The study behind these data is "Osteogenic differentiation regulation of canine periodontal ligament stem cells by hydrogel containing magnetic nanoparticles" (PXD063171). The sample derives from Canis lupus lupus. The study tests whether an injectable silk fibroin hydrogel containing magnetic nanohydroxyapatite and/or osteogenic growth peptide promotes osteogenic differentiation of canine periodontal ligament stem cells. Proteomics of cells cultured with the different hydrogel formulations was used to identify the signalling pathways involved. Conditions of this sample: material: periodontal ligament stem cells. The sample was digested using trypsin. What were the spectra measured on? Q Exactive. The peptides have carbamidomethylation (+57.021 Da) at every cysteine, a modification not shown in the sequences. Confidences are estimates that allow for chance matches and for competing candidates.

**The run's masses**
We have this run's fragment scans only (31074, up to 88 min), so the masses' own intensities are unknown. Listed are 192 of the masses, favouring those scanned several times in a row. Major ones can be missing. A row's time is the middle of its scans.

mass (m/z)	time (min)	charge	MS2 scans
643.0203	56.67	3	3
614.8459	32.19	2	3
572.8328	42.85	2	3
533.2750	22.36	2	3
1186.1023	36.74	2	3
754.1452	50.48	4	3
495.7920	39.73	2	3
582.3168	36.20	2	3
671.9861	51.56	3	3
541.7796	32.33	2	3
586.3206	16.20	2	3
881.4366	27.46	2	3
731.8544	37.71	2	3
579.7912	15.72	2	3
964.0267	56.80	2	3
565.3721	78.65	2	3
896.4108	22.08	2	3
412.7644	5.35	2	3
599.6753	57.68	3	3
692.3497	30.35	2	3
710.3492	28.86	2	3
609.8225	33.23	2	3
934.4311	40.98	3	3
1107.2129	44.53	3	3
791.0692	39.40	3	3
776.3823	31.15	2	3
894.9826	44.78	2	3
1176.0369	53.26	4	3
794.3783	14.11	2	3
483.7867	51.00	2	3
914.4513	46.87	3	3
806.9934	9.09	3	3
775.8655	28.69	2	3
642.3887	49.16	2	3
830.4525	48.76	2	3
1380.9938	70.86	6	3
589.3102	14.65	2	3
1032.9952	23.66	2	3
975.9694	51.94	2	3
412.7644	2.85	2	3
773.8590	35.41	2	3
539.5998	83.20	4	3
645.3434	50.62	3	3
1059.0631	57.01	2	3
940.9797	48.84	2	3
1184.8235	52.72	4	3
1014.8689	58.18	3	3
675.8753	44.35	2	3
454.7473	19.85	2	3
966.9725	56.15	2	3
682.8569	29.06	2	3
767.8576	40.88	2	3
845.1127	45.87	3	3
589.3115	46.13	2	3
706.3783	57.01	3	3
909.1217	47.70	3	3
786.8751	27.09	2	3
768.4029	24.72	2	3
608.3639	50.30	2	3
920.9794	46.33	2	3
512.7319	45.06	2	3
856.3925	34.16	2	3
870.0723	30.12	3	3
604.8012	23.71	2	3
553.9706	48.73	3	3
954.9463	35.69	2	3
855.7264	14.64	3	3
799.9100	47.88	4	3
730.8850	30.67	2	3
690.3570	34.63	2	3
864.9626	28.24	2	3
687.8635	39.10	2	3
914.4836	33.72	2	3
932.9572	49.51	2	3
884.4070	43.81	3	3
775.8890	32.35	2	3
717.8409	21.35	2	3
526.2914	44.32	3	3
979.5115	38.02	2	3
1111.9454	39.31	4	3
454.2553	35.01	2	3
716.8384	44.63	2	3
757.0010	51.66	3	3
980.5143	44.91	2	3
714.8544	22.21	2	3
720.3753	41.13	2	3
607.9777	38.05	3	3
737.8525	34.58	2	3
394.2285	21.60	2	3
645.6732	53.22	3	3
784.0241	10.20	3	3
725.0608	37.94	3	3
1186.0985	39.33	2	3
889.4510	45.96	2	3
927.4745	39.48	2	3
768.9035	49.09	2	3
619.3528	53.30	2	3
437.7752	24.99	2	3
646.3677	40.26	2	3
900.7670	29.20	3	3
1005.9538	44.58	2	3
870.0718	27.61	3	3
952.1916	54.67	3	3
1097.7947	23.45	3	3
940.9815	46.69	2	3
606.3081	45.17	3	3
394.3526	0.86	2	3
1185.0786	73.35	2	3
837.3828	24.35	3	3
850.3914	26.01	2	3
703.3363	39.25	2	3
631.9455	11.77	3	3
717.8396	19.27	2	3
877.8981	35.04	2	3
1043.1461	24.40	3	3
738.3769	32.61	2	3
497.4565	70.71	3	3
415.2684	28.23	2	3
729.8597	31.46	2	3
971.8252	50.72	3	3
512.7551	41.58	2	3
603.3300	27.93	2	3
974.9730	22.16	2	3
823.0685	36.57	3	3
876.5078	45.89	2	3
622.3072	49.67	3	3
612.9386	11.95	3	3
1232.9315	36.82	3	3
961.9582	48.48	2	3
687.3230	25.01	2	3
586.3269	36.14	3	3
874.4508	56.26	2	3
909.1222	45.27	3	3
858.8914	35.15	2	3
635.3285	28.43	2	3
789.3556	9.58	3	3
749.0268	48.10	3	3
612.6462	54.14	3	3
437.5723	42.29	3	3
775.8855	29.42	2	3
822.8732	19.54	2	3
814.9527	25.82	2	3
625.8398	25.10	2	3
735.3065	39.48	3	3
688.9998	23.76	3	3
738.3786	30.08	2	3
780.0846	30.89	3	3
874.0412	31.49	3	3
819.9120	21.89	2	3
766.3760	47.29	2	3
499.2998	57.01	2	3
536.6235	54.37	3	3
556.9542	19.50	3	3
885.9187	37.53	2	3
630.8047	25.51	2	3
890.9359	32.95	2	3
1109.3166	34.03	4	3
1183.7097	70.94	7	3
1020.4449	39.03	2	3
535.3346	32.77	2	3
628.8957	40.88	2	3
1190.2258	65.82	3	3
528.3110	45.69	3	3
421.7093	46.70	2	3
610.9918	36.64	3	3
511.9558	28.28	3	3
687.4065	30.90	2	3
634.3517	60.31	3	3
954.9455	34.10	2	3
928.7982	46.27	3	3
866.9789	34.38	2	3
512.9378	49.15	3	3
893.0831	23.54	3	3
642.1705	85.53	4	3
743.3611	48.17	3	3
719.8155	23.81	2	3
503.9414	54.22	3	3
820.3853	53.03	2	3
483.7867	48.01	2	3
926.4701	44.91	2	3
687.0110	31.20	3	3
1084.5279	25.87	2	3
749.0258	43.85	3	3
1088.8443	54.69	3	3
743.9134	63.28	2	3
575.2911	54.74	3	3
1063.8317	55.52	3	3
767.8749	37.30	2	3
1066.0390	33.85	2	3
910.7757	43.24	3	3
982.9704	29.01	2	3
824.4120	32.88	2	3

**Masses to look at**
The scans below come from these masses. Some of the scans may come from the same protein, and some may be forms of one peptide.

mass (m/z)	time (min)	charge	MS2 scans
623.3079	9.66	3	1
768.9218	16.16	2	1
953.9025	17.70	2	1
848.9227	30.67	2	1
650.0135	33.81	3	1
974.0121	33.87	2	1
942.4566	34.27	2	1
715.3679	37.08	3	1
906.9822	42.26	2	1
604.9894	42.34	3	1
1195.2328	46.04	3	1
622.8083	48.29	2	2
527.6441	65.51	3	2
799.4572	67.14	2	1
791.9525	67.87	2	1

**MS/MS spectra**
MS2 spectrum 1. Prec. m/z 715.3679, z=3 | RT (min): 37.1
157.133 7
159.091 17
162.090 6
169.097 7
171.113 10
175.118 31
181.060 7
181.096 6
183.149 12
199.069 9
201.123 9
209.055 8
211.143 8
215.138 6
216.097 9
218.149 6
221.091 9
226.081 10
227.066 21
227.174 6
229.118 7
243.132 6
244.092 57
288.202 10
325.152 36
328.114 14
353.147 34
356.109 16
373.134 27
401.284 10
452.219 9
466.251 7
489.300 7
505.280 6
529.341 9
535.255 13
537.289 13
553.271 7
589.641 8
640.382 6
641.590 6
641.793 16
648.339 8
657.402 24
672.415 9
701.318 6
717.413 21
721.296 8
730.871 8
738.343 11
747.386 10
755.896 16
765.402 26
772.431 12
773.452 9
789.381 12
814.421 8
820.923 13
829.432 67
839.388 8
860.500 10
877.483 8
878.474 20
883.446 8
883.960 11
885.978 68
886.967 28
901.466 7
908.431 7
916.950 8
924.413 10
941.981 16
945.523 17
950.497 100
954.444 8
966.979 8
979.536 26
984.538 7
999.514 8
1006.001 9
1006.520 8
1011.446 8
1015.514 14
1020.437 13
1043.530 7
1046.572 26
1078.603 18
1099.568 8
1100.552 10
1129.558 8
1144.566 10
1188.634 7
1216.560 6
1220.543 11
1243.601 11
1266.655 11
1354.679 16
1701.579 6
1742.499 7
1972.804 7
Best hit: DQEIFRPLENEDQQLLR picked at isotope +1 (prob. 99%)
Source protein: Nestin (NES, A0A8P0SL16)
Identified fragments: y(1) 175.12, PL-28 internal 183.15, PL internal 211.14, EI-28 internal 215.14, a(2) 216.10, b(2)-18 226.08, b(2)-17 227.07, LL internal 227.17, EI internal 243.13, b(2) 244.09, y(2) 288.20, b(3)-17 356.11, b(3) 373.13, y(3) 401.28, y(4) 529.34, y(5)-17 640.38, y(5) 657.40, y(12)-17^2 747.39, y(12)^2 755.90, y(6) 772.43, b(6) 789.38, y(13)-17^2 820.92, y(13)^2 829.43, y(7)-18 883.45, y(14)^2 885.98, y(7) 901.47, y(15)-17^2 941.98, y(15)^2 950.50, b(8) 999.51, y(16)-17^2 1006.00, y(8) 1015.51, y(9) 1144.57, y(11) 1354.68

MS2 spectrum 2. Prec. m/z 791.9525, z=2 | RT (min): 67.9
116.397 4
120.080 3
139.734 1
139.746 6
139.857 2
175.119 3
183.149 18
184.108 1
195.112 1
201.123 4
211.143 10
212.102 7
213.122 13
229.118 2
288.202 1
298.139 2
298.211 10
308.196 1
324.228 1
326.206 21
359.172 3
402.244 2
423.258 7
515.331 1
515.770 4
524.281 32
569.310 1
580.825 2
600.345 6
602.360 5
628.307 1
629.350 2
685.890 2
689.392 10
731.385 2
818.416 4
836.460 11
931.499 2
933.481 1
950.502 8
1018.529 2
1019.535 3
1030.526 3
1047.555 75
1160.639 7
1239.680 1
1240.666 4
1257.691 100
Best hit: (fo)-IALPLPNFSSLNLR (prob. 85%)
Source protein: Vimentin (VIM, A0A8C0N8E3)
Identified fragments: Imm-F 120.08, y(1) 175.12, LP-28 internal 183.15, PN-28 internal 184.11, b(2)-18 195.11, SL internal 201.12, LP internal 211.14, PN internal 212.10, b(2) 213.12, y(2) 288.20, a(3) 298.21, b(3)-18 308.20, LPL internal 324.23, b(3) 326.21, PNF internal 359.17, y(3) 402.24, b(4) 423.26, y(4) 515.33, y(9)-17^2 515.77, y(9)^2 524.28, PLPNF internal 569.31, y(10)^2 580.83, y(5) 602.36, y(11)^2 629.35, y(12)^2 685.89, y(6) 689.39, y(7) 836.46, y(8)-17 933.48, y(8) 950.50, y(9)-17 1030.53, y(9) 1047.56, y(10) 1160.64, y(11)-18 1239.68, y(11)-17 1240.67, y(11) 1257.69

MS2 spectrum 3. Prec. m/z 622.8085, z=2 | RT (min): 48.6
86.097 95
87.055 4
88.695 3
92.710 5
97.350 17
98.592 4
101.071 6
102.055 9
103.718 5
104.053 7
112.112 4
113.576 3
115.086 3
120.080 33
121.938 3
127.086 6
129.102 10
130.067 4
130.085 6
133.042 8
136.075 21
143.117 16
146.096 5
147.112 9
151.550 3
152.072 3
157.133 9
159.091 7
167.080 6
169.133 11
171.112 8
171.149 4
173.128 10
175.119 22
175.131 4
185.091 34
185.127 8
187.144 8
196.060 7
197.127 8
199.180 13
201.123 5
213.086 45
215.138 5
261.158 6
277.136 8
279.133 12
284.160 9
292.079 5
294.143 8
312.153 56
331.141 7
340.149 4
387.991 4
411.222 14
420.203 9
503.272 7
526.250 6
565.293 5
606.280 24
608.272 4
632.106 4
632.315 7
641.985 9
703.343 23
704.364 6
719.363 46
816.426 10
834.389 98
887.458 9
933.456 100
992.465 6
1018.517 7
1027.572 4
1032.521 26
Best hit: DPVVDLWNMR (prob. 99%)
Source protein: NADH dehydrogenase [ubiquinone] 1 beta subcomplex subunit 11, mitochondrial (NDUFB11, A0A8C0SW88)
Identified fragments: Imm-L/I 86.10, Imm-N 87.06, Imm-M 104.05, Imm-W 159.09, PV-28 internal 169.13, y(1) 175.12, a(2) 185.09, PV internal 197.13, b(2) 213.09, a(3) 284.16, b(3)-18 294.14, b(3) 312.15, b(4) 411.22, y(3) 420.20, b(5) 526.25, y(9)^2 565.29, y(4) 606.28, y(5) 719.36, y(6) 834.39, y(7) 933.46, y(8) 1032.52

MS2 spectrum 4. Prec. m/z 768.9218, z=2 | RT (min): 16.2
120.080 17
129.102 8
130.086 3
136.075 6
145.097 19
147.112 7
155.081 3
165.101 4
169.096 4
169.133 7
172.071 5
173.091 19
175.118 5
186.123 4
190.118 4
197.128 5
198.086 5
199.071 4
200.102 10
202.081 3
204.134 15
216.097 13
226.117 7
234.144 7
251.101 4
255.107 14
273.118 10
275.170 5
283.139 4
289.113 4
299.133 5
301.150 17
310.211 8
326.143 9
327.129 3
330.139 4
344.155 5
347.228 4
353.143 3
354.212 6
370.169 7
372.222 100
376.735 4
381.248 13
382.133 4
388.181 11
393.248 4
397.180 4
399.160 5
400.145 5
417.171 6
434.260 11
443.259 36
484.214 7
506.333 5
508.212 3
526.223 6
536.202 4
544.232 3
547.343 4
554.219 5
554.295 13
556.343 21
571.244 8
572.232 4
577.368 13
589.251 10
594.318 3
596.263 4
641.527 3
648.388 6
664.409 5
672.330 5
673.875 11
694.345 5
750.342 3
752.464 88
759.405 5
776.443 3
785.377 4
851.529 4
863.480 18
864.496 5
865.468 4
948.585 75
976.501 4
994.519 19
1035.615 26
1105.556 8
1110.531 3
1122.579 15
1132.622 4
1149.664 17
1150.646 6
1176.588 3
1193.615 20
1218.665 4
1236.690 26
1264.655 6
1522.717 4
Best hit: TAQSNSPVPVLAPAGK (prob. 99%)
Source protein: VAMP associated protein B and C (VAPB, A0A8P0TTU3)
Identified fragments: y(1)-18 129.10, y(1)-17 130.09, a(2) 145.10, y(1) 147.11, b(2)-18 155.08, AP internal 169.10, PV-28 internal 169.13, b(2) 173.09, y(2)-18 186.12, PV internal 197.13, QS-18 internal 198.09, AQ internal 200.10, SN internal 202.08, y(2) 204.13, QS internal 216.10, PAG internal 226.12, y(3) 275.17, b(3)-18 283.14, SNS internal 289.11, NSP internal 299.13, b(3) 301.15, PVL internal 310.21, QSN internal 330.14, y(4)-18 354.21, b(4)-18 370.17, y(4) 372.22, y(8)^2 376.74, PVLA internal 381.25, b(4) 388.18, PVPV internal 393.25, QSNS internal 417.17, y(5) 443.26, b(5)-18 484.21, PVPVL internal 506.33, y(6) 556.34, b(6)-18 571.24, b(6)-17 572.23, PVPVLA internal 577.37, b(6) 589.25, y(14)-18^2 673.88, y(8) 752.46, b(8) 785.38, y(9) 851.53, y(10) 948.59, y(11) 1035.62, y(12)-17 1132.62, y(12) 1149.66, y(13) 1236.69

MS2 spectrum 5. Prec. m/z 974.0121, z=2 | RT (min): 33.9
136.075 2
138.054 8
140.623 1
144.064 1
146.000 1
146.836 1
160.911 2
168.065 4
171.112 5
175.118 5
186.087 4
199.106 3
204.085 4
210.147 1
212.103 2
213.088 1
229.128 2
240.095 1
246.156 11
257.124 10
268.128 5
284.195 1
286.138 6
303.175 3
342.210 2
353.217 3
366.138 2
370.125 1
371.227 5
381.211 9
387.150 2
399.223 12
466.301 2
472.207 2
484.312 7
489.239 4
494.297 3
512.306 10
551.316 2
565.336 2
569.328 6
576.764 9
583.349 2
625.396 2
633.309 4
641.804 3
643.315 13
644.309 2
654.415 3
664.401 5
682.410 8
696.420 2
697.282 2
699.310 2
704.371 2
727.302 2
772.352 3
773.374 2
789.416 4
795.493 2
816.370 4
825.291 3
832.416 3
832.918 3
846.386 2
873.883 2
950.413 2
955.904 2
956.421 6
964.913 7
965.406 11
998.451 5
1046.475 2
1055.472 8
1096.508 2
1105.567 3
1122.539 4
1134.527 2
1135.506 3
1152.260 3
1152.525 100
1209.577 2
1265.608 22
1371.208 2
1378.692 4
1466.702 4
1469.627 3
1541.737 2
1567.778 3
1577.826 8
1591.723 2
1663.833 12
Best hit: VAIPTSILPGPEEPGGEQR (prob. 99%)
Source protein: Nestin (NES, A0A8P0SL16)
Identified fragments: b(2) 171.11, y(1) 175.12, PT internal 199.11, PGG internal 212.10, PTS-18 internal 268.13, b(3) 284.20, PTS internal 286.14, y(2) 303.18, IPTS internal 399.22, y(4) 489.24, PTSIL internal 512.31, b(6)-18 551.32, b(6) 569.33, y(11)^2 576.76, y(12)^2 633.31, y(6) 643.32, a(7) 654.42, b(7)-18 664.40, b(7) 682.41, y(7) 772.35, b(8) 795.49, y(16)^2 832.42, y(16)^2 13C 832.92, y(9) 998.45, y(10) 1055.47, y(11)-17 1135.51, y(11) 1152.53, y(12) 1265.61, y(13) 1378.69, y(16) 1663.83

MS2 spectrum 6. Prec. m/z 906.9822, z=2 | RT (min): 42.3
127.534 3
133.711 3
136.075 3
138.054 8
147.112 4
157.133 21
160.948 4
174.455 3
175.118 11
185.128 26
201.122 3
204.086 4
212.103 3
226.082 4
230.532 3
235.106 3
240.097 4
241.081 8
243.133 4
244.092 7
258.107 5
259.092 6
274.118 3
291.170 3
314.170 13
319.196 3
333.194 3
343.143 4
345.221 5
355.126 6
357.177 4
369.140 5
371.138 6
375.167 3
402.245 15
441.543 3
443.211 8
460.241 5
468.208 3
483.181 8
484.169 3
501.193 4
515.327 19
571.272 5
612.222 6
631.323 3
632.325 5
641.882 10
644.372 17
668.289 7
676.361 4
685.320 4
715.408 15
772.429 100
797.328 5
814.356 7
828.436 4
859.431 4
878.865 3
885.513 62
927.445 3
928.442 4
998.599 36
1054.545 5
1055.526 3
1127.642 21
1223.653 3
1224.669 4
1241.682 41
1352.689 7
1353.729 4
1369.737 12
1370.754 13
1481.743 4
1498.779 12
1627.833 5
Best hit: ALEEQNELLGAELGGLR picked at isotope +1 (prob. 99%)
Source protein: Nestin (NES, A0A8P0SL16)
Identified fragments: a(2) 157.13, y(1) 175.12, b(2) 185.13, NE-18 internal 226.08, EQ-18 internal 240.10, EE-18 internal 241.08, LE internal 243.13, NE internal 244.09, EQ internal 258.11, EE internal 259.09, b(3) 314.17, y(3) 345.22, NEL internal 357.18, y(4) 402.25, b(4) 443.21, EEQN internal 501.19, y(5) 515.33, b(5) 571.27, y(6) 644.37, b(6)-17 668.29, y(13)-18^2 676.36, b(6) 685.32, y(7) 715.41, y(8) 772.43, b(7)-17 797.33, b(7) 814.36, y(9) 885.51, b(8) 927.45, b(8) 13C 928.44, y(10) 998.60, y(11) 1127.64, y(12)-17 1224.67, y(12) 1241.68, y(13) 1369.74, y(14)-17 1481.74, y(14) 1498.78, y(15) 1627.83

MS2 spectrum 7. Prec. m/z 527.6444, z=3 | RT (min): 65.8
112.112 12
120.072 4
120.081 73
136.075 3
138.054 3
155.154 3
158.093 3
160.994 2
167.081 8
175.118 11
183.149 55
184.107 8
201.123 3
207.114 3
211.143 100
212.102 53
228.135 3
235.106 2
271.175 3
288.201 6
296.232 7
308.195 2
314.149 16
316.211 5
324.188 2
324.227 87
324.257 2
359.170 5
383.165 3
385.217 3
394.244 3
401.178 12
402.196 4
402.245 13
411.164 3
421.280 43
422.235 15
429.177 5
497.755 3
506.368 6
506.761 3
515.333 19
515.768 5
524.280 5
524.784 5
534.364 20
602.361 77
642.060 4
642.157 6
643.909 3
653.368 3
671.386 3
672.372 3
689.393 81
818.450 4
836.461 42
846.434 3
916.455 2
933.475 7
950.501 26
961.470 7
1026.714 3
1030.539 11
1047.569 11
Against scan 2, this peptide measures about 1.98 Da lighter. Shared peaks include scan 2's y(2), y(3), y(4), y(5), y(6), y(7), y(8) and y(9)^2. Moved by the same mass: that scan's b(2) to 211.14, b(3) to 324.23, b(4) to 421.28.
Best hit: (+26)-IALPLPNFSSLNLR (prob. 90%)
Source protein: Vimentin (VIM, A0A8C0N8E3)
Identified fragments: a(1) 112.11, Imm-F 120.08, y(1)-17 158.09, y(1) 175.12, a(2) 183.15, PN-28 internal 184.11, SL internal 201.12, FS-28 internal 207.11, b(2) 211.14, PN internal 212.10, LN internal 228.14, FS internal 235.11, y(2)-17 271.18, y(2) 288.20, a(3) 296.23, PLP internal 308.20, b(3) 324.23, PNF internal 359.17, y(3)-17 385.22, SSLN internal 402.20, y(3) 402.25, b(4) 421.28, a(5) 506.37, y(4) 515.33, y(9)-17^2 515.77, y(9)^2 524.28, y(9)^2 13C 524.78, b(5) 534.36, y(5) 602.36, y(6)-18 671.39, y(6)-17 672.37, y(6) 689.39, y(7)-18 818.45, y(7) 836.46, y(8)-17 933.48, y(8) 950.50

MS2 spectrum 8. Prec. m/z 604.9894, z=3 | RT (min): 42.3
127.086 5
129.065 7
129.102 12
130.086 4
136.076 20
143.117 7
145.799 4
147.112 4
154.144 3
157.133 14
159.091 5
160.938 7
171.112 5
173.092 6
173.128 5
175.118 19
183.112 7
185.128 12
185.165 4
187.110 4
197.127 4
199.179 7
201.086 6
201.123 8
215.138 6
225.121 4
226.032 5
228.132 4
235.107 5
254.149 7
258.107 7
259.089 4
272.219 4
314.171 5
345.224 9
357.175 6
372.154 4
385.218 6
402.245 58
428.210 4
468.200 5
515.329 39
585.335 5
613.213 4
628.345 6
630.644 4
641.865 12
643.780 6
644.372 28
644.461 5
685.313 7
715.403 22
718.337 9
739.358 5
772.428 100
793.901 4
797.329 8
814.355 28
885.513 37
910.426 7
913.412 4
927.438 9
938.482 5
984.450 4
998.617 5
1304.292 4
Best hit: ALEEQNELLGAELGGLR picked at isotope +1 (prob. 99%)
Source protein: Nestin (NES, A0A8P0SL16)
Identified fragments: GA internal 129.07, LG-28 internal 143.12, a(2) 157.13, LG internal 171.11, AE-28 internal 173.09, y(1) 175.12, b(2) 185.13, AE internal 201.09, LGG internal 228.13, EQ internal 258.11, b(3) 314.17, y(3) 345.22, NEL internal 357.18, y(4)-17 385.22, y(4) 402.25, y(5) 515.33, y(6) 644.37, b(6) 685.31, y(7) 715.40, y(8) 772.43, b(7)-17 797.33, b(7) 814.36, y(9) 885.51, b(8) 927.44

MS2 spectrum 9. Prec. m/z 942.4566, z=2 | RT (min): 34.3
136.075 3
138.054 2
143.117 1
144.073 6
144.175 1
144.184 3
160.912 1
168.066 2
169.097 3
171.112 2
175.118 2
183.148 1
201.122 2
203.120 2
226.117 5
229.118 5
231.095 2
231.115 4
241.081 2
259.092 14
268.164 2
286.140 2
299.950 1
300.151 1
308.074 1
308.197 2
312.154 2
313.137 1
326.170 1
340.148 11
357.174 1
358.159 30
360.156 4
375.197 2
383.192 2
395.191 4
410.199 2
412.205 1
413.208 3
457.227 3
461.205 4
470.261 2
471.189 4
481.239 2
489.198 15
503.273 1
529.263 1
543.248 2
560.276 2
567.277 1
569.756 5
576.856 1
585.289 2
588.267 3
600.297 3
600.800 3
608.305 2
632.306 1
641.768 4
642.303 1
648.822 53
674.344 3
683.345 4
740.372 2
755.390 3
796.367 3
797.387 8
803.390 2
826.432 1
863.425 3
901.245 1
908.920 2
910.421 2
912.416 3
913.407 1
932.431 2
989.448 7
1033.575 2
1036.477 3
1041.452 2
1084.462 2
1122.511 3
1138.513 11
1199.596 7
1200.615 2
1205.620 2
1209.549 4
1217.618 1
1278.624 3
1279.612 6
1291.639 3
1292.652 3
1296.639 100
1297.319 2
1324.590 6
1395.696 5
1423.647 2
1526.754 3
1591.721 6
Best hit: EEVMVPPIGEEGLEAER (prob. 99%)
Source protein: Nestin (NES, A0A8P0SL16)
Identified fragments: y(1) 175.12, EV-28 internal 201.12, VM-28 internal 203.12, EV internal 229.12, a(2) 231.10, VM internal 231.12, b(2)-18 241.08, b(2) 259.09, PIG internal 268.16, PPI internal 308.20, b(3)-18 340.15, b(3) 358.16, EVM internal 360.16, y(3) 375.20, a(4) 461.21, b(4)-18 471.19, b(4) 489.20, a(5) 560.28, b(5) 588.27, y(11)^2 600.30, y(11)^2 13C 600.80, y(12)^2 648.82, y(6) 674.34, y(7) 803.39, y(8) 932.43, y(9) 989.45, y(11) 1199.60, y(12)-18 1278.62, y(12)-17 1279.61, y(12) 1296.64, y(13) 1395.70, y(14) 1526.75
Further peaks fit a co-eluting peptide: GLDLADAVAPSPQPAVDAPEDGGPGPQER [z=3] - b(2) 171.11, b(3) 286.14, b(5) 470.26, b(6) 585.29, y(6) 683.35, b(8) 755.39, y(8) 797.39, b(9) 826.43, y(9) 912.42, y(10) 1041.45, y(11) 1138.51, y(12) 1209.55, y(14) 1423.65, y(16) 1591.72

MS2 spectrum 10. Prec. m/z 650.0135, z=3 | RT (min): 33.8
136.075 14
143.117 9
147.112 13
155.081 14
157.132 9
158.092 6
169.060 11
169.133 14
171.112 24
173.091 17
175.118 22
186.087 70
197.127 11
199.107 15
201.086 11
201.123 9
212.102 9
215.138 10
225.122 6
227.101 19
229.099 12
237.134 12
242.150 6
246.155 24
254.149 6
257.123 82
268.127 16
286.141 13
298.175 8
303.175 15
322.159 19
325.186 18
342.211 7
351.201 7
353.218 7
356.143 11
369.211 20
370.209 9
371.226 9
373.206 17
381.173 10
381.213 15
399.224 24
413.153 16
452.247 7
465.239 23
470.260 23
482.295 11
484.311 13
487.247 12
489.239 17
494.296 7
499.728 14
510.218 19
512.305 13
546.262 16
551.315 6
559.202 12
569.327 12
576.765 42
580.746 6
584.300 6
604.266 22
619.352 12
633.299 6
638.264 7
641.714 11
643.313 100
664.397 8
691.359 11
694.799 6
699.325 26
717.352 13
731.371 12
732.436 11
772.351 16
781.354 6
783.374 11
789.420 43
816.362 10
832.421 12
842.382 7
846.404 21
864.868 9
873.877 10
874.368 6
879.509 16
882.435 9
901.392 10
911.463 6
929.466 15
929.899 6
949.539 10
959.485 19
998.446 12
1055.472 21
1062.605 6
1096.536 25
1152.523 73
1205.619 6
Best hit: VAIPTSILPGPEEPGGEQR picked at isotope +1 (prob. 99%)
Source protein: Nestin (NES, A0A8P0SL16)
Identified fragments: a(2) 143.12, y(1)-17 158.09, b(2) 171.11, y(1) 175.12, PGG internal 212.10, PTS-18 internal 268.13, PTS internal 286.14, y(2) 303.18, y(6)^2 322.16, PEE internal 356.14, PGPE internal 381.17, IPTS internal 399.22, b(5) 482.30, y(4) 489.24, y(9)^2 499.73, PGPEE internal 510.22, PTSIL internal 512.31, y(5) 546.26, b(6)-18 551.32, b(6) 569.33, y(11)^2 576.77, y(6) 643.31, b(7)-18 664.40, y(7) 772.35, y(16)^2 832.42, y(8) 901.39, y(9) 998.45, y(10) 1055.47, y(11) 1152.52

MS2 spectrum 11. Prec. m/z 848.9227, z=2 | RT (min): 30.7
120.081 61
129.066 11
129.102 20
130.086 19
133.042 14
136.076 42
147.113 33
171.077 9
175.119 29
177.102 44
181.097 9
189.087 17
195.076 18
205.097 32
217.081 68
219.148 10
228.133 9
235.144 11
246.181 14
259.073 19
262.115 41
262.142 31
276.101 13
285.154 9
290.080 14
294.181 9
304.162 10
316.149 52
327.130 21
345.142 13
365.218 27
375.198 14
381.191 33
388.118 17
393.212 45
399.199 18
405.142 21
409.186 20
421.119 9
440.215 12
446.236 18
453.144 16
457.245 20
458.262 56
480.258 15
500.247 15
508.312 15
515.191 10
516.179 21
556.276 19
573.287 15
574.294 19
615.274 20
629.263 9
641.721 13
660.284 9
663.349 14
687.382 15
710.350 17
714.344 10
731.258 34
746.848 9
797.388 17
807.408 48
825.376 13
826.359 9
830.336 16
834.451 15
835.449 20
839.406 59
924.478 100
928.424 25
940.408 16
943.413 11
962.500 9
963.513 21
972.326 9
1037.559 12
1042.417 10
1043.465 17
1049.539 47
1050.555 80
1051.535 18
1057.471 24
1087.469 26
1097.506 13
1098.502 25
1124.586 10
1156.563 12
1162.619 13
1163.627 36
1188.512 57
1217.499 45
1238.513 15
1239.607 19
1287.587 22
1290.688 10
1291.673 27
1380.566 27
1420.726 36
Best hit: ETNLDSLPLVDTHS(fo)K (prob. 90%)
Source protein: Vimentin (VIM, A0A8C0N8E3)
Identified fragments: y(1)-18 129.10, y(1)-17 130.09, y(1) 147.11, y(2) 262.14, b(3)-18 327.13, b(3) 345.14, y(3)-18 381.19, y(3) 399.20, b(4)-18 440.22, y(4) 500.25, y(5) 615.27, b(6) 660.28, y(6) 714.34, y(8) 924.48, y(9) 1037.56, y(10) 1124.59, y(11) 1239.61

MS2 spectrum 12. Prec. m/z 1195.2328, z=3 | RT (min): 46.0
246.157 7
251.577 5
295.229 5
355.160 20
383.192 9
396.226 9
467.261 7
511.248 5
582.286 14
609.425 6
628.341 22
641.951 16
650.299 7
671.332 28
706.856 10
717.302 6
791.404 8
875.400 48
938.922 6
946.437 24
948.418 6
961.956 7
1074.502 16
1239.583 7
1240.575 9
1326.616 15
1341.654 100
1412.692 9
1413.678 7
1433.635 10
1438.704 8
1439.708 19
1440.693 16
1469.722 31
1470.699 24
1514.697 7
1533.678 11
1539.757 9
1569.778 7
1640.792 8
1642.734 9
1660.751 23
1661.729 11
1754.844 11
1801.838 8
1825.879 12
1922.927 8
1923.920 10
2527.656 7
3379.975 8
Best hit: GVGGEGGTEGFQDLEVQPEQVGAPGLQAPQGMSEAR picked at isotope +1 (prob. 90%)
Source protein: Nestin (NES, A0A8P0SL16)
Identified fragments: y(2) 246.16, QPE internal 355.16, PGLQ internal 396.23, PGLQA internal 467.26, PEQVG internal 511.25, PEQVGA internal 582.29, y(6) 650.30, y(13)^2 671.33, y(14)^2 706.86, y(8) 875.40, y(9) 946.44, b(11) 948.42, y(19)^2 961.96, y(10) 1074.50, y(13) 1341.65, y(14) 1412.69, b(15) 1433.64, y(15) 1469.72, b(16)-18 1514.70, b(17)-18 1642.73, b(17) 1660.75, y(35)-17^2 1754.84, y(18) 1825.88, y(19) 1922.93, y(19) 13C 1923.92

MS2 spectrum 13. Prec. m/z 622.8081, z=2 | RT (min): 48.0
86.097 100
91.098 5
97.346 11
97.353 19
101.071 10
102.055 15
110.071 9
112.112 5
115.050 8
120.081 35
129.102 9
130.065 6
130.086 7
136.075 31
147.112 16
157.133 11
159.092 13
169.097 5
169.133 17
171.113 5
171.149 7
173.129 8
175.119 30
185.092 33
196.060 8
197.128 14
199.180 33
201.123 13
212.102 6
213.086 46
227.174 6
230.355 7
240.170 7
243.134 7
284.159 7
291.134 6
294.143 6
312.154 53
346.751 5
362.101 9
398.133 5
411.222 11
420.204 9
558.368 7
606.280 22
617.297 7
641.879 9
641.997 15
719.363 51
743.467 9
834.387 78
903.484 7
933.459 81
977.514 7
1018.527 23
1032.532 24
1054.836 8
The same precursor as scan 3. The peaks in common include that scan's b(4), y(1), y(3), y(4), y(5), y(6), y(7) and y(8).
Best hit: DPVVDLWNMR (prob. 99%)
Source protein: NADH dehydrogenase [ubiquinone] 1 beta subcomplex subunit 11, mitochondrial (NDUFB11, A0A8C0SW88)
Identified fragments: Imm-L/I 86.10, Imm-W 159.09, PV-28 internal 169.13, y(1) 175.12, a(2) 185.09, PV internal 197.13, b(2) 213.09, a(3) 284.16, b(3)-18 294.14, b(3) 312.15, b(4) 411.22, y(3) 420.20, y(4) 606.28, y(5) 719.36, y(6) 834.39, y(7) 933.46, y(8) 1032.53

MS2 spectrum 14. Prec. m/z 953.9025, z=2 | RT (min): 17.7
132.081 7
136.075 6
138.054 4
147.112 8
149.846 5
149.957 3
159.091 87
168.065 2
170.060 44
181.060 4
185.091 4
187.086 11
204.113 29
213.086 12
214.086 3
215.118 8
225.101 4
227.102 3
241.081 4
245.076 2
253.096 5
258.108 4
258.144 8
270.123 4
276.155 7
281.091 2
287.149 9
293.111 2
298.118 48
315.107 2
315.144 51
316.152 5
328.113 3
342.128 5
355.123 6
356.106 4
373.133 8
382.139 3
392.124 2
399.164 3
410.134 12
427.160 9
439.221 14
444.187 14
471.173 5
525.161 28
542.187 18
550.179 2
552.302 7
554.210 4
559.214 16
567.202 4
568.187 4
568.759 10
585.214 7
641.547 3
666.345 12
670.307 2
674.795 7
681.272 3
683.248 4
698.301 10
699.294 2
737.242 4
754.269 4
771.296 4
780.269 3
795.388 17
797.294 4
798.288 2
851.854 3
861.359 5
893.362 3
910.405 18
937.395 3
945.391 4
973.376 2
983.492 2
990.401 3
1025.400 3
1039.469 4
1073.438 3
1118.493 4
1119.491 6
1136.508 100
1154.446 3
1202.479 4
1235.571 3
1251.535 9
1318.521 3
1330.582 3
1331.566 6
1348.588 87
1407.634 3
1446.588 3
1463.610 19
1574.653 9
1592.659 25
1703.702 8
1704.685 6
Best hit: WQEDPDPEDENLYEK (prob. 99%)
Source protein: NADH dehydrogenase [ubiquinone] 1 beta subcomplex subunit 11, mitochondrial (NDUFB11, A0A8C0SW88)
Identified fragments: Imm-Y 136.08, y(1) 147.11, Imm-W 159.09, DP-28 internal 185.09, DP internal 213.09, PE internal 227.10, ED internal 245.08, QE internal 258.11, y(2)-18 258.14, y(2) 276.16, a(2) 287.15, YE internal 293.11, b(2)-17 298.12, b(2) 315.14, DPD internal 328.11, EDP internal 342.13, QED-18 internal 355.12, QED internal 373.13, b(3)-17 427.16, y(3) 439.22, b(3) 444.19, PEDE internal 471.17, b(4)-17 542.19, y(4) 552.30, PDPED internal 554.21, b(4) 559.21, y(9)^2 568.76, PEDEN internal 585.21, y(5) 666.35, y(11)^2 674.80, PDPEDE internal 683.25, PEDENL internal 698.30, b(6)-17 754.27, b(6) 771.30, y(6) 795.39, y(14)-18^2 851.85, precursor-17^2 945.39, y(9)-18 1118.49, y(9)-17 1119.49, y(9) 1136.51, y(10) 1251.54, y(11)-18 1330.58, y(11)-17 1331.57, y(11) 1348.59, y(12)-17 1446.59, y(12) 1463.61, y(13)-18 1574.65, y(13) 1592.66, y(14)-17 1703.70

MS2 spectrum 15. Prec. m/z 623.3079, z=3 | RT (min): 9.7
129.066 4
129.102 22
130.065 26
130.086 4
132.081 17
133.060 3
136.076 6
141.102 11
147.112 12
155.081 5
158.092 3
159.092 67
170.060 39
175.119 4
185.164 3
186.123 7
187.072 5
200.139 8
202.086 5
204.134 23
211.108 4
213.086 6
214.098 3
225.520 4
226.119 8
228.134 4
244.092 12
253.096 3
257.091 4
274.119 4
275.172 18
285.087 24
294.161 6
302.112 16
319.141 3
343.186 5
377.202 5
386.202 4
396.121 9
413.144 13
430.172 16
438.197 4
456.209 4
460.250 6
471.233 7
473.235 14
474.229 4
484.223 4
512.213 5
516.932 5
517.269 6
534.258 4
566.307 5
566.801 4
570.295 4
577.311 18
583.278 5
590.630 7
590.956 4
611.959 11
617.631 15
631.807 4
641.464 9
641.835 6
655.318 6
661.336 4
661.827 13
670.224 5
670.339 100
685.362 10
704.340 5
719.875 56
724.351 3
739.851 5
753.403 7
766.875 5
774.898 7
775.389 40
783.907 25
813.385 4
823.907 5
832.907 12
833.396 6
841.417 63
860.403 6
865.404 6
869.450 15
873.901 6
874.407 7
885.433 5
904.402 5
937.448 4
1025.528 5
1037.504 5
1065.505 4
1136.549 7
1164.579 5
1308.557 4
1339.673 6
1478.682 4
Best hit: WDQVGEQRPSPQGQAGK (prob. 99%)
Source protein: Nestin (NES, A0A8P0SL16)
Identified fragments: AG internal 129.07, y(1)-18 129.10, y(1)-17 130.09, y(1) 147.11, Imm-W 159.09, y(2)-18 186.12, GE internal 187.07, QV-28 internal 200.14, y(2) 204.13, PQ internal 226.12, QV internal 228.13, DQ internal 244.09, a(2) 274.12, y(3) 275.17, b(2) 302.11, y(7)^2 343.19, y(4)-17 386.20, b(3)-17 413.14, b(3) 430.17, y(5) 460.25, GEQR internal 471.23, b(4)-17 512.21, y(11)^2 577.31, b(10)-18^2 583.28, precursor-17^3 617.63, b(11)-18^2 631.81, y(12)^2 641.84, y(13)-18^2 661.34, y(13)-17^2 661.83, y(13)^2 670.34, y(7) 685.36, y(14)^2 719.88, y(15)-18^2 774.90, y(15)-17^2 775.39, y(15)^2 783.91, y(16)^2 841.42, y(9) 869.45, y(13) 1339.67

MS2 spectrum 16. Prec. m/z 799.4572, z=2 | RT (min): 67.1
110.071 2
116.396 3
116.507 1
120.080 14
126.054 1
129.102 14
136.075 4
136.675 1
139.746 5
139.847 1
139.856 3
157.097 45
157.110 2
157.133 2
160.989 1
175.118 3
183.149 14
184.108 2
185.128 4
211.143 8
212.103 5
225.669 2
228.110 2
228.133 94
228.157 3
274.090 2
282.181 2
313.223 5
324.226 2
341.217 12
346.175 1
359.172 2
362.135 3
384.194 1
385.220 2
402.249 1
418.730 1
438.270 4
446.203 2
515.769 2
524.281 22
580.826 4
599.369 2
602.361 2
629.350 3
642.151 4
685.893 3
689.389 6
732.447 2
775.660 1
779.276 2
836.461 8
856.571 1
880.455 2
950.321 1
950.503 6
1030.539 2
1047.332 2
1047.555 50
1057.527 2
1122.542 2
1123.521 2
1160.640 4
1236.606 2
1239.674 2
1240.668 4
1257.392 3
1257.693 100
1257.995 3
Compared with scan 2, this peptide measures about 15.01 Da heavier. Recurring here: that scan's y(8), y(9), y(9)^2, y(10), y(10)^2, y(11), y(11)^2 and y(12)^2. Moved by the same mass: that scan's b(2) to 228.13, b(3) to 341.22, b(4) to 438.27.
Best hit: (carb)-IALPLPNFSSLNLR (prob. 90%)
Source protein: Vimentin (VIM, A0A8C0N8E3)
Identified fragments: Imm-F 120.08, a(1) 129.10, b(1) 157.10, y(1)-18 157.11, AL-28 internal 157.13, y(1) 175.12, LP-28 internal 183.15, PN-28 internal 184.11, AL internal 185.13, LP internal 211.14, PN internal 212.10, b(2) 228.13, ALP internal 282.18, a(3) 313.22, LPL internal 324.23, b(3) 341.22, PNF internal 359.17, y(3)-17 385.22, y(3) 402.25, y(7)^2 418.73, b(4) 438.27, PNFS internal 446.20, y(9)-17^2 515.77, y(9)^2 524.28, y(10)^2 580.83, y(5) 602.36, y(11)^2 629.35, y(12)^2 685.89, y(6) 689.39, y(7) 836.46, y(8) 950.50, y(9) 1047.56, y(10) 1160.64, y(11)-18 1239.67, y(11)-17 1240.67, y(11) 1257.69

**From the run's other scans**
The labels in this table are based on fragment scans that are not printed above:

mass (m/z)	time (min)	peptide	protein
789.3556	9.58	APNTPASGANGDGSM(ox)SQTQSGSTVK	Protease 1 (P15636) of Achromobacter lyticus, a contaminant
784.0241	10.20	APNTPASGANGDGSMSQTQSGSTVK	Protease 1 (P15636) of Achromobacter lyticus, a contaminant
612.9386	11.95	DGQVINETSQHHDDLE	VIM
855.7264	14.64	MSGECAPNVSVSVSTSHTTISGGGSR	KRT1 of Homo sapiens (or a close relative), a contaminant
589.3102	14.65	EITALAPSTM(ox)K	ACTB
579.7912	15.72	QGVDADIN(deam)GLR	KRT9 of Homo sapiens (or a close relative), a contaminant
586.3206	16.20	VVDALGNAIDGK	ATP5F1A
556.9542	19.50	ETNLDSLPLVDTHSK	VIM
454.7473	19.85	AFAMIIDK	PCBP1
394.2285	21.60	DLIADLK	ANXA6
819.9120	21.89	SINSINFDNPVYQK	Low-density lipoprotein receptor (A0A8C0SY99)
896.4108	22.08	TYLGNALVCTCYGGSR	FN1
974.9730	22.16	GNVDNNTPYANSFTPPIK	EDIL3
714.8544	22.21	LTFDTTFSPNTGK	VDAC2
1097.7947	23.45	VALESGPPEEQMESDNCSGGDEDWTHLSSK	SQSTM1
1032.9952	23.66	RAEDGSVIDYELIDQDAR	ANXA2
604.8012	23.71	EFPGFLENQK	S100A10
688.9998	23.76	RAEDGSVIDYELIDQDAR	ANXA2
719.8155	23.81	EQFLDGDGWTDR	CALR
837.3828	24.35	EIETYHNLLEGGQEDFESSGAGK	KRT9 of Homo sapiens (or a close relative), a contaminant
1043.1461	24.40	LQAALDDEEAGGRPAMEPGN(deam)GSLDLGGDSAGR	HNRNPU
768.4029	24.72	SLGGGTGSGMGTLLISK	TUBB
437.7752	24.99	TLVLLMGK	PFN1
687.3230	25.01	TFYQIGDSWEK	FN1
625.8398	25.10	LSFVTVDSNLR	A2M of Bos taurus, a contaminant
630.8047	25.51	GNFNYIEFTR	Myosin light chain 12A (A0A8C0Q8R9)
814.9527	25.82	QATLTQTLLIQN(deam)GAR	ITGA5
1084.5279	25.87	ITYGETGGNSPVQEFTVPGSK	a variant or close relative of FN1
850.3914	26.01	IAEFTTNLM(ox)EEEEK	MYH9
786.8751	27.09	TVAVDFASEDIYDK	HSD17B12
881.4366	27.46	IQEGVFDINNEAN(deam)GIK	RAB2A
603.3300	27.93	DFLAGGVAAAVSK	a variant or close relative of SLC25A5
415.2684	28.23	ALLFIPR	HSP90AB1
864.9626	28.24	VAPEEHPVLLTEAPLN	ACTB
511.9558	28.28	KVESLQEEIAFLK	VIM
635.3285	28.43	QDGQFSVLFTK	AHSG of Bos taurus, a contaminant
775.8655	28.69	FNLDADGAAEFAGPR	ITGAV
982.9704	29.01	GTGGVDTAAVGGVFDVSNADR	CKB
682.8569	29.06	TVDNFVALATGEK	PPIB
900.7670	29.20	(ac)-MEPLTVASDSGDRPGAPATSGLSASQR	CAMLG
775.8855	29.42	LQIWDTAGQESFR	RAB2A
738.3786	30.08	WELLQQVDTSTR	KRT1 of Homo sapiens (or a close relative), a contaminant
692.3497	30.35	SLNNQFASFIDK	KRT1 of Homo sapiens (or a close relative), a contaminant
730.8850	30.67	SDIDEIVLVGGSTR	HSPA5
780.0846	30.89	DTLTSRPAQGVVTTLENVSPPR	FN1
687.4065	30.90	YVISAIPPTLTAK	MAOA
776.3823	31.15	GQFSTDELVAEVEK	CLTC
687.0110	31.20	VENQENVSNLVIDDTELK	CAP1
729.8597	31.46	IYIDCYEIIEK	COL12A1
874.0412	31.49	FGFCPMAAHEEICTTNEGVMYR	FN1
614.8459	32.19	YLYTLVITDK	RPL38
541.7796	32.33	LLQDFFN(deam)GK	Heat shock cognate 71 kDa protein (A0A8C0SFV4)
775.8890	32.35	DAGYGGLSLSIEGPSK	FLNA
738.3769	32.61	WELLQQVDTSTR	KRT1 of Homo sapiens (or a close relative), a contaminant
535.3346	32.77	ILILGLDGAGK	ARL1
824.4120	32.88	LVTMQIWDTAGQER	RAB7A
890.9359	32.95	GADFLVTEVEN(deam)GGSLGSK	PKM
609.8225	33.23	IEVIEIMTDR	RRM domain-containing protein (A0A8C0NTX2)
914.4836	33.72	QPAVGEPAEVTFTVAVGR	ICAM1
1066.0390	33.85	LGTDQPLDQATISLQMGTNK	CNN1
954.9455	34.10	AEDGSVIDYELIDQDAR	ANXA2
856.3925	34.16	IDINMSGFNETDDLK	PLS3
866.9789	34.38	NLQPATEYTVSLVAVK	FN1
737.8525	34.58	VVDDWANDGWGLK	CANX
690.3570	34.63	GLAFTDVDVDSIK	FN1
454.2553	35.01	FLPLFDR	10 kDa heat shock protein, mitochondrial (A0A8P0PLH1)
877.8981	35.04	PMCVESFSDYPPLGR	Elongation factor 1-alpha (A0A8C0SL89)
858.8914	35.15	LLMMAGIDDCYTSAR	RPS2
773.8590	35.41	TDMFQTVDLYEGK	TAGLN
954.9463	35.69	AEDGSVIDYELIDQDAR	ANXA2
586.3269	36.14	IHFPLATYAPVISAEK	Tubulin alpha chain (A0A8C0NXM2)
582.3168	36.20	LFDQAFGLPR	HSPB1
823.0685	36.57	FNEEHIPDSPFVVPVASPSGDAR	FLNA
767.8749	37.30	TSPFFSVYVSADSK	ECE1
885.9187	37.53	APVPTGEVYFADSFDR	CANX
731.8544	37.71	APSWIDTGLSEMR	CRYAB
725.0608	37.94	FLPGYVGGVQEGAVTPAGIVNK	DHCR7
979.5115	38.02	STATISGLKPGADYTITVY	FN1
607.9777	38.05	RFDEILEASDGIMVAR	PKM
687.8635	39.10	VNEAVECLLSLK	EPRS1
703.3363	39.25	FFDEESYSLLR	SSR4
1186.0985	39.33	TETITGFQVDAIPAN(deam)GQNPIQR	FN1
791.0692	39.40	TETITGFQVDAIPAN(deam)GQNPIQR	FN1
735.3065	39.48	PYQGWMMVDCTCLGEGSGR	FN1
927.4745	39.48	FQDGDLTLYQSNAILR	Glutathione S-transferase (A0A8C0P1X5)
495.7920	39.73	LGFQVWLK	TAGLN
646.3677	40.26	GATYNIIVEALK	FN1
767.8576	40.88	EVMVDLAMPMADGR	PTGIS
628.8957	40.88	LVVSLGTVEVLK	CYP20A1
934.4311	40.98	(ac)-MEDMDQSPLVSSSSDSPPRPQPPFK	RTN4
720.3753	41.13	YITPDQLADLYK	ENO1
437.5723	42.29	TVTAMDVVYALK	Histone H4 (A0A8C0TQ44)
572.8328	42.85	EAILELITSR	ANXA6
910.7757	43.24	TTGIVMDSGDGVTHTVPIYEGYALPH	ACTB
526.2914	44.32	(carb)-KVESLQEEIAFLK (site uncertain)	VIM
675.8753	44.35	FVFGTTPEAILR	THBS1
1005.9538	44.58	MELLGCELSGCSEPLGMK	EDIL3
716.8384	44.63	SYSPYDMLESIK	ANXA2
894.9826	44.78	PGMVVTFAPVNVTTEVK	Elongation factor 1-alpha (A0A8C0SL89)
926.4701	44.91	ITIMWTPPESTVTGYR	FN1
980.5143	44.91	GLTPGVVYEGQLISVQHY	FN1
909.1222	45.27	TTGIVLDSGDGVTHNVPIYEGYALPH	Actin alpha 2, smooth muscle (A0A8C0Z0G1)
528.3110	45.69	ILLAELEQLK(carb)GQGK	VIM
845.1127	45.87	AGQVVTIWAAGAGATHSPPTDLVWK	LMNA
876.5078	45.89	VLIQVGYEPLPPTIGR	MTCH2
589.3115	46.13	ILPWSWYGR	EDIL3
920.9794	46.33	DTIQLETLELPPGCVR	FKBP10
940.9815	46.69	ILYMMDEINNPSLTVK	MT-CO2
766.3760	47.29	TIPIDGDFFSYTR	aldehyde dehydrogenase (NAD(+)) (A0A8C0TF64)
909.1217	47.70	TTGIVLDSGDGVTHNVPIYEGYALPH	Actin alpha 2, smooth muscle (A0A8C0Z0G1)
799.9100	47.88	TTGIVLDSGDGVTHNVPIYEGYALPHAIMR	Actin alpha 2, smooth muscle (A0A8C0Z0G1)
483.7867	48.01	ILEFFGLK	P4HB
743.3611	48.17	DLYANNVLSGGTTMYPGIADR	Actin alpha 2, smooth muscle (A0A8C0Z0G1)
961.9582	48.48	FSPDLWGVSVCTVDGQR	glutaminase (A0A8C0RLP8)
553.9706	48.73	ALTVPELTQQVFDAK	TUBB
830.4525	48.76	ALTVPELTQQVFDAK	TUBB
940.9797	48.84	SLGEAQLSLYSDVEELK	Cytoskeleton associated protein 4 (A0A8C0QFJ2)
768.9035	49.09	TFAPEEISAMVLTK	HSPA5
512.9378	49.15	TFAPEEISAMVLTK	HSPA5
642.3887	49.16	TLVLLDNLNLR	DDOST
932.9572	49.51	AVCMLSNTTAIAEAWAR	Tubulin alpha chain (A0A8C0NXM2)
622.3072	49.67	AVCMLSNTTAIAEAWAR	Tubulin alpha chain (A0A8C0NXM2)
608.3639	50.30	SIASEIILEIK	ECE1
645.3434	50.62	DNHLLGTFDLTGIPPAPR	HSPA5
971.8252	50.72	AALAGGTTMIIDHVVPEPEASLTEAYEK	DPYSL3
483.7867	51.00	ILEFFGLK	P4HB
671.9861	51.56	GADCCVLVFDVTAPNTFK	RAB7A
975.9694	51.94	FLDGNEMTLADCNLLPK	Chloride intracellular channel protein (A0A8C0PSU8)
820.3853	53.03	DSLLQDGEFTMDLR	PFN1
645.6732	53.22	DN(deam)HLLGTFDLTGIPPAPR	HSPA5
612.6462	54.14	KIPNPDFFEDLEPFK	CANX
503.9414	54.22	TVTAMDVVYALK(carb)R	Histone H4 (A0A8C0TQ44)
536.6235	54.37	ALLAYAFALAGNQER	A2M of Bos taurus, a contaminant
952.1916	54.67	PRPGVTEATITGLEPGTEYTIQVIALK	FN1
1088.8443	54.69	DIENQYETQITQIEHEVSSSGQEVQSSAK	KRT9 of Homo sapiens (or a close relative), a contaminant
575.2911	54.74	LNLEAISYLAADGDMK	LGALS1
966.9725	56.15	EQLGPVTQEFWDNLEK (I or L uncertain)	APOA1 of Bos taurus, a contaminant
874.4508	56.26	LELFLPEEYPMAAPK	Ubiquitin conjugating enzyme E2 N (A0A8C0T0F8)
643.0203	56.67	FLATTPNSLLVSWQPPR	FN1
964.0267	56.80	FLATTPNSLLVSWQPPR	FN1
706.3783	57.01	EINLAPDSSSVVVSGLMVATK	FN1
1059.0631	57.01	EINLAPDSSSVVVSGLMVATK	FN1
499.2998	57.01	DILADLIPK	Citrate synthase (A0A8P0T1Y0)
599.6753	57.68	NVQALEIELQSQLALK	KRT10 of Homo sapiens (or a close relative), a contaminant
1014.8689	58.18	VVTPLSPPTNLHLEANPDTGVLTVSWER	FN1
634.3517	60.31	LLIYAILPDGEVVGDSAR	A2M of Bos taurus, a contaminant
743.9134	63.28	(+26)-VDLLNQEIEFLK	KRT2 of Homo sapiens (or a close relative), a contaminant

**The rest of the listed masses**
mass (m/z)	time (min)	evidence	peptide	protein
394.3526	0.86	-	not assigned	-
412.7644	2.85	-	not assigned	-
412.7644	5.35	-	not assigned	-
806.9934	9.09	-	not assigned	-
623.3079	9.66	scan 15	WDQVGEQRPSPQGQAGK	NES
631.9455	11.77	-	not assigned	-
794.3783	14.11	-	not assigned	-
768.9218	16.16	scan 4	TAQSNSPVPVLAPAGK	VAPB
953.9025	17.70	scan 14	WQEDPDPEDENLYEK	NDUFB11
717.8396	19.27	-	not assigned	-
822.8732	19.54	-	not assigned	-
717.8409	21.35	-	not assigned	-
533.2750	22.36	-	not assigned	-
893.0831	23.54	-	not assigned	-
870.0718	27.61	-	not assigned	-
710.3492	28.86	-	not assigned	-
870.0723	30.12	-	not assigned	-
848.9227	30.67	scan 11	ETNLDSLPLVDTHS(fo)K	VIM
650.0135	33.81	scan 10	VAIPTSILPGPEEPGGEQR picked at isotope +1	NES
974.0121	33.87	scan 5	VAIPTSILPGPEEPGGEQR	NES
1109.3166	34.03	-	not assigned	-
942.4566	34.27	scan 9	EEVMVPPIGEEGLEAER	NES
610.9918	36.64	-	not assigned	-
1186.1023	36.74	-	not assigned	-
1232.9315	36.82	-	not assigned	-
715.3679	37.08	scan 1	DQEIFRPLENEDQQLLR picked at isotope +1	NES
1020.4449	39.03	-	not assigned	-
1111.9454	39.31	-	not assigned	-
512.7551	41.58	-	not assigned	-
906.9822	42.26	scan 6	ALEEQNELLGAELGGLR picked at isotope +1	NES
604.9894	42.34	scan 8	ALEEQNELLGAELGGLR picked at isotope +1	NES
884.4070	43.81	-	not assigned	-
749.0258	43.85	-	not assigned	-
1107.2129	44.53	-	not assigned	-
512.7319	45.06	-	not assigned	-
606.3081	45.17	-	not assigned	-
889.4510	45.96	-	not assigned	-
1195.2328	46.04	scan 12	GVGGEGGTEGFQDLEVQPEQVGAPGLQAPQGMSEAR picked at isotope +1	NES
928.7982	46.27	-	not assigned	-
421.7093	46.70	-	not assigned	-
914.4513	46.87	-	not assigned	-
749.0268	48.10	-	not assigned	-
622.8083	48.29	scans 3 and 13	DPVVDLWNMR	NDUFB11
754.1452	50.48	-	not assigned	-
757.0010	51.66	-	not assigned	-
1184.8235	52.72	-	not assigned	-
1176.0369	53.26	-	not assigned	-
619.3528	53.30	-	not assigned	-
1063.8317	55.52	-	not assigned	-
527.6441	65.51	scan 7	(+26)-IALPLPNFSSLNLR	VIM
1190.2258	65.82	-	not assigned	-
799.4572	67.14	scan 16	(carb)-IALPLPNFSSLNLR	VIM
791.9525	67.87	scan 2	(fo)-IALPLPNFSSLNLR	VIM
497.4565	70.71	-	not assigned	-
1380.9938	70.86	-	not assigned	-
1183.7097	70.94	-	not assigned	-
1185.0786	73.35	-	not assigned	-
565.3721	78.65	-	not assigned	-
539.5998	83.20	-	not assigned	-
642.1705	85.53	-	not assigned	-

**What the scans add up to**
- Scans 1, 5, 6, 8, 9, 10, 12 and 15: 6 peptides of Nestin (NES, A0A8P0SL16). These scans cover residues 90-106, 495-513, 863-879, 1097-1132, 1187-1203 and 1391-1407 of its 1691 residues.
- Scans 2, 7, 11 and 16: 2 peptides of Vimentin (VIM, A0A8C0N8E3). These scans cover residues 411-439 of its 466 residues.
- Scans 3, 13 and 14: 2 peptides of NADH dehydrogenase [ubiquinone] 1 beta subcomplex subunit 11, mitochondrial (NDUFB11, A0A8C0SW88). These scans cover residues 55-69 and 79-88 of its 164 residues.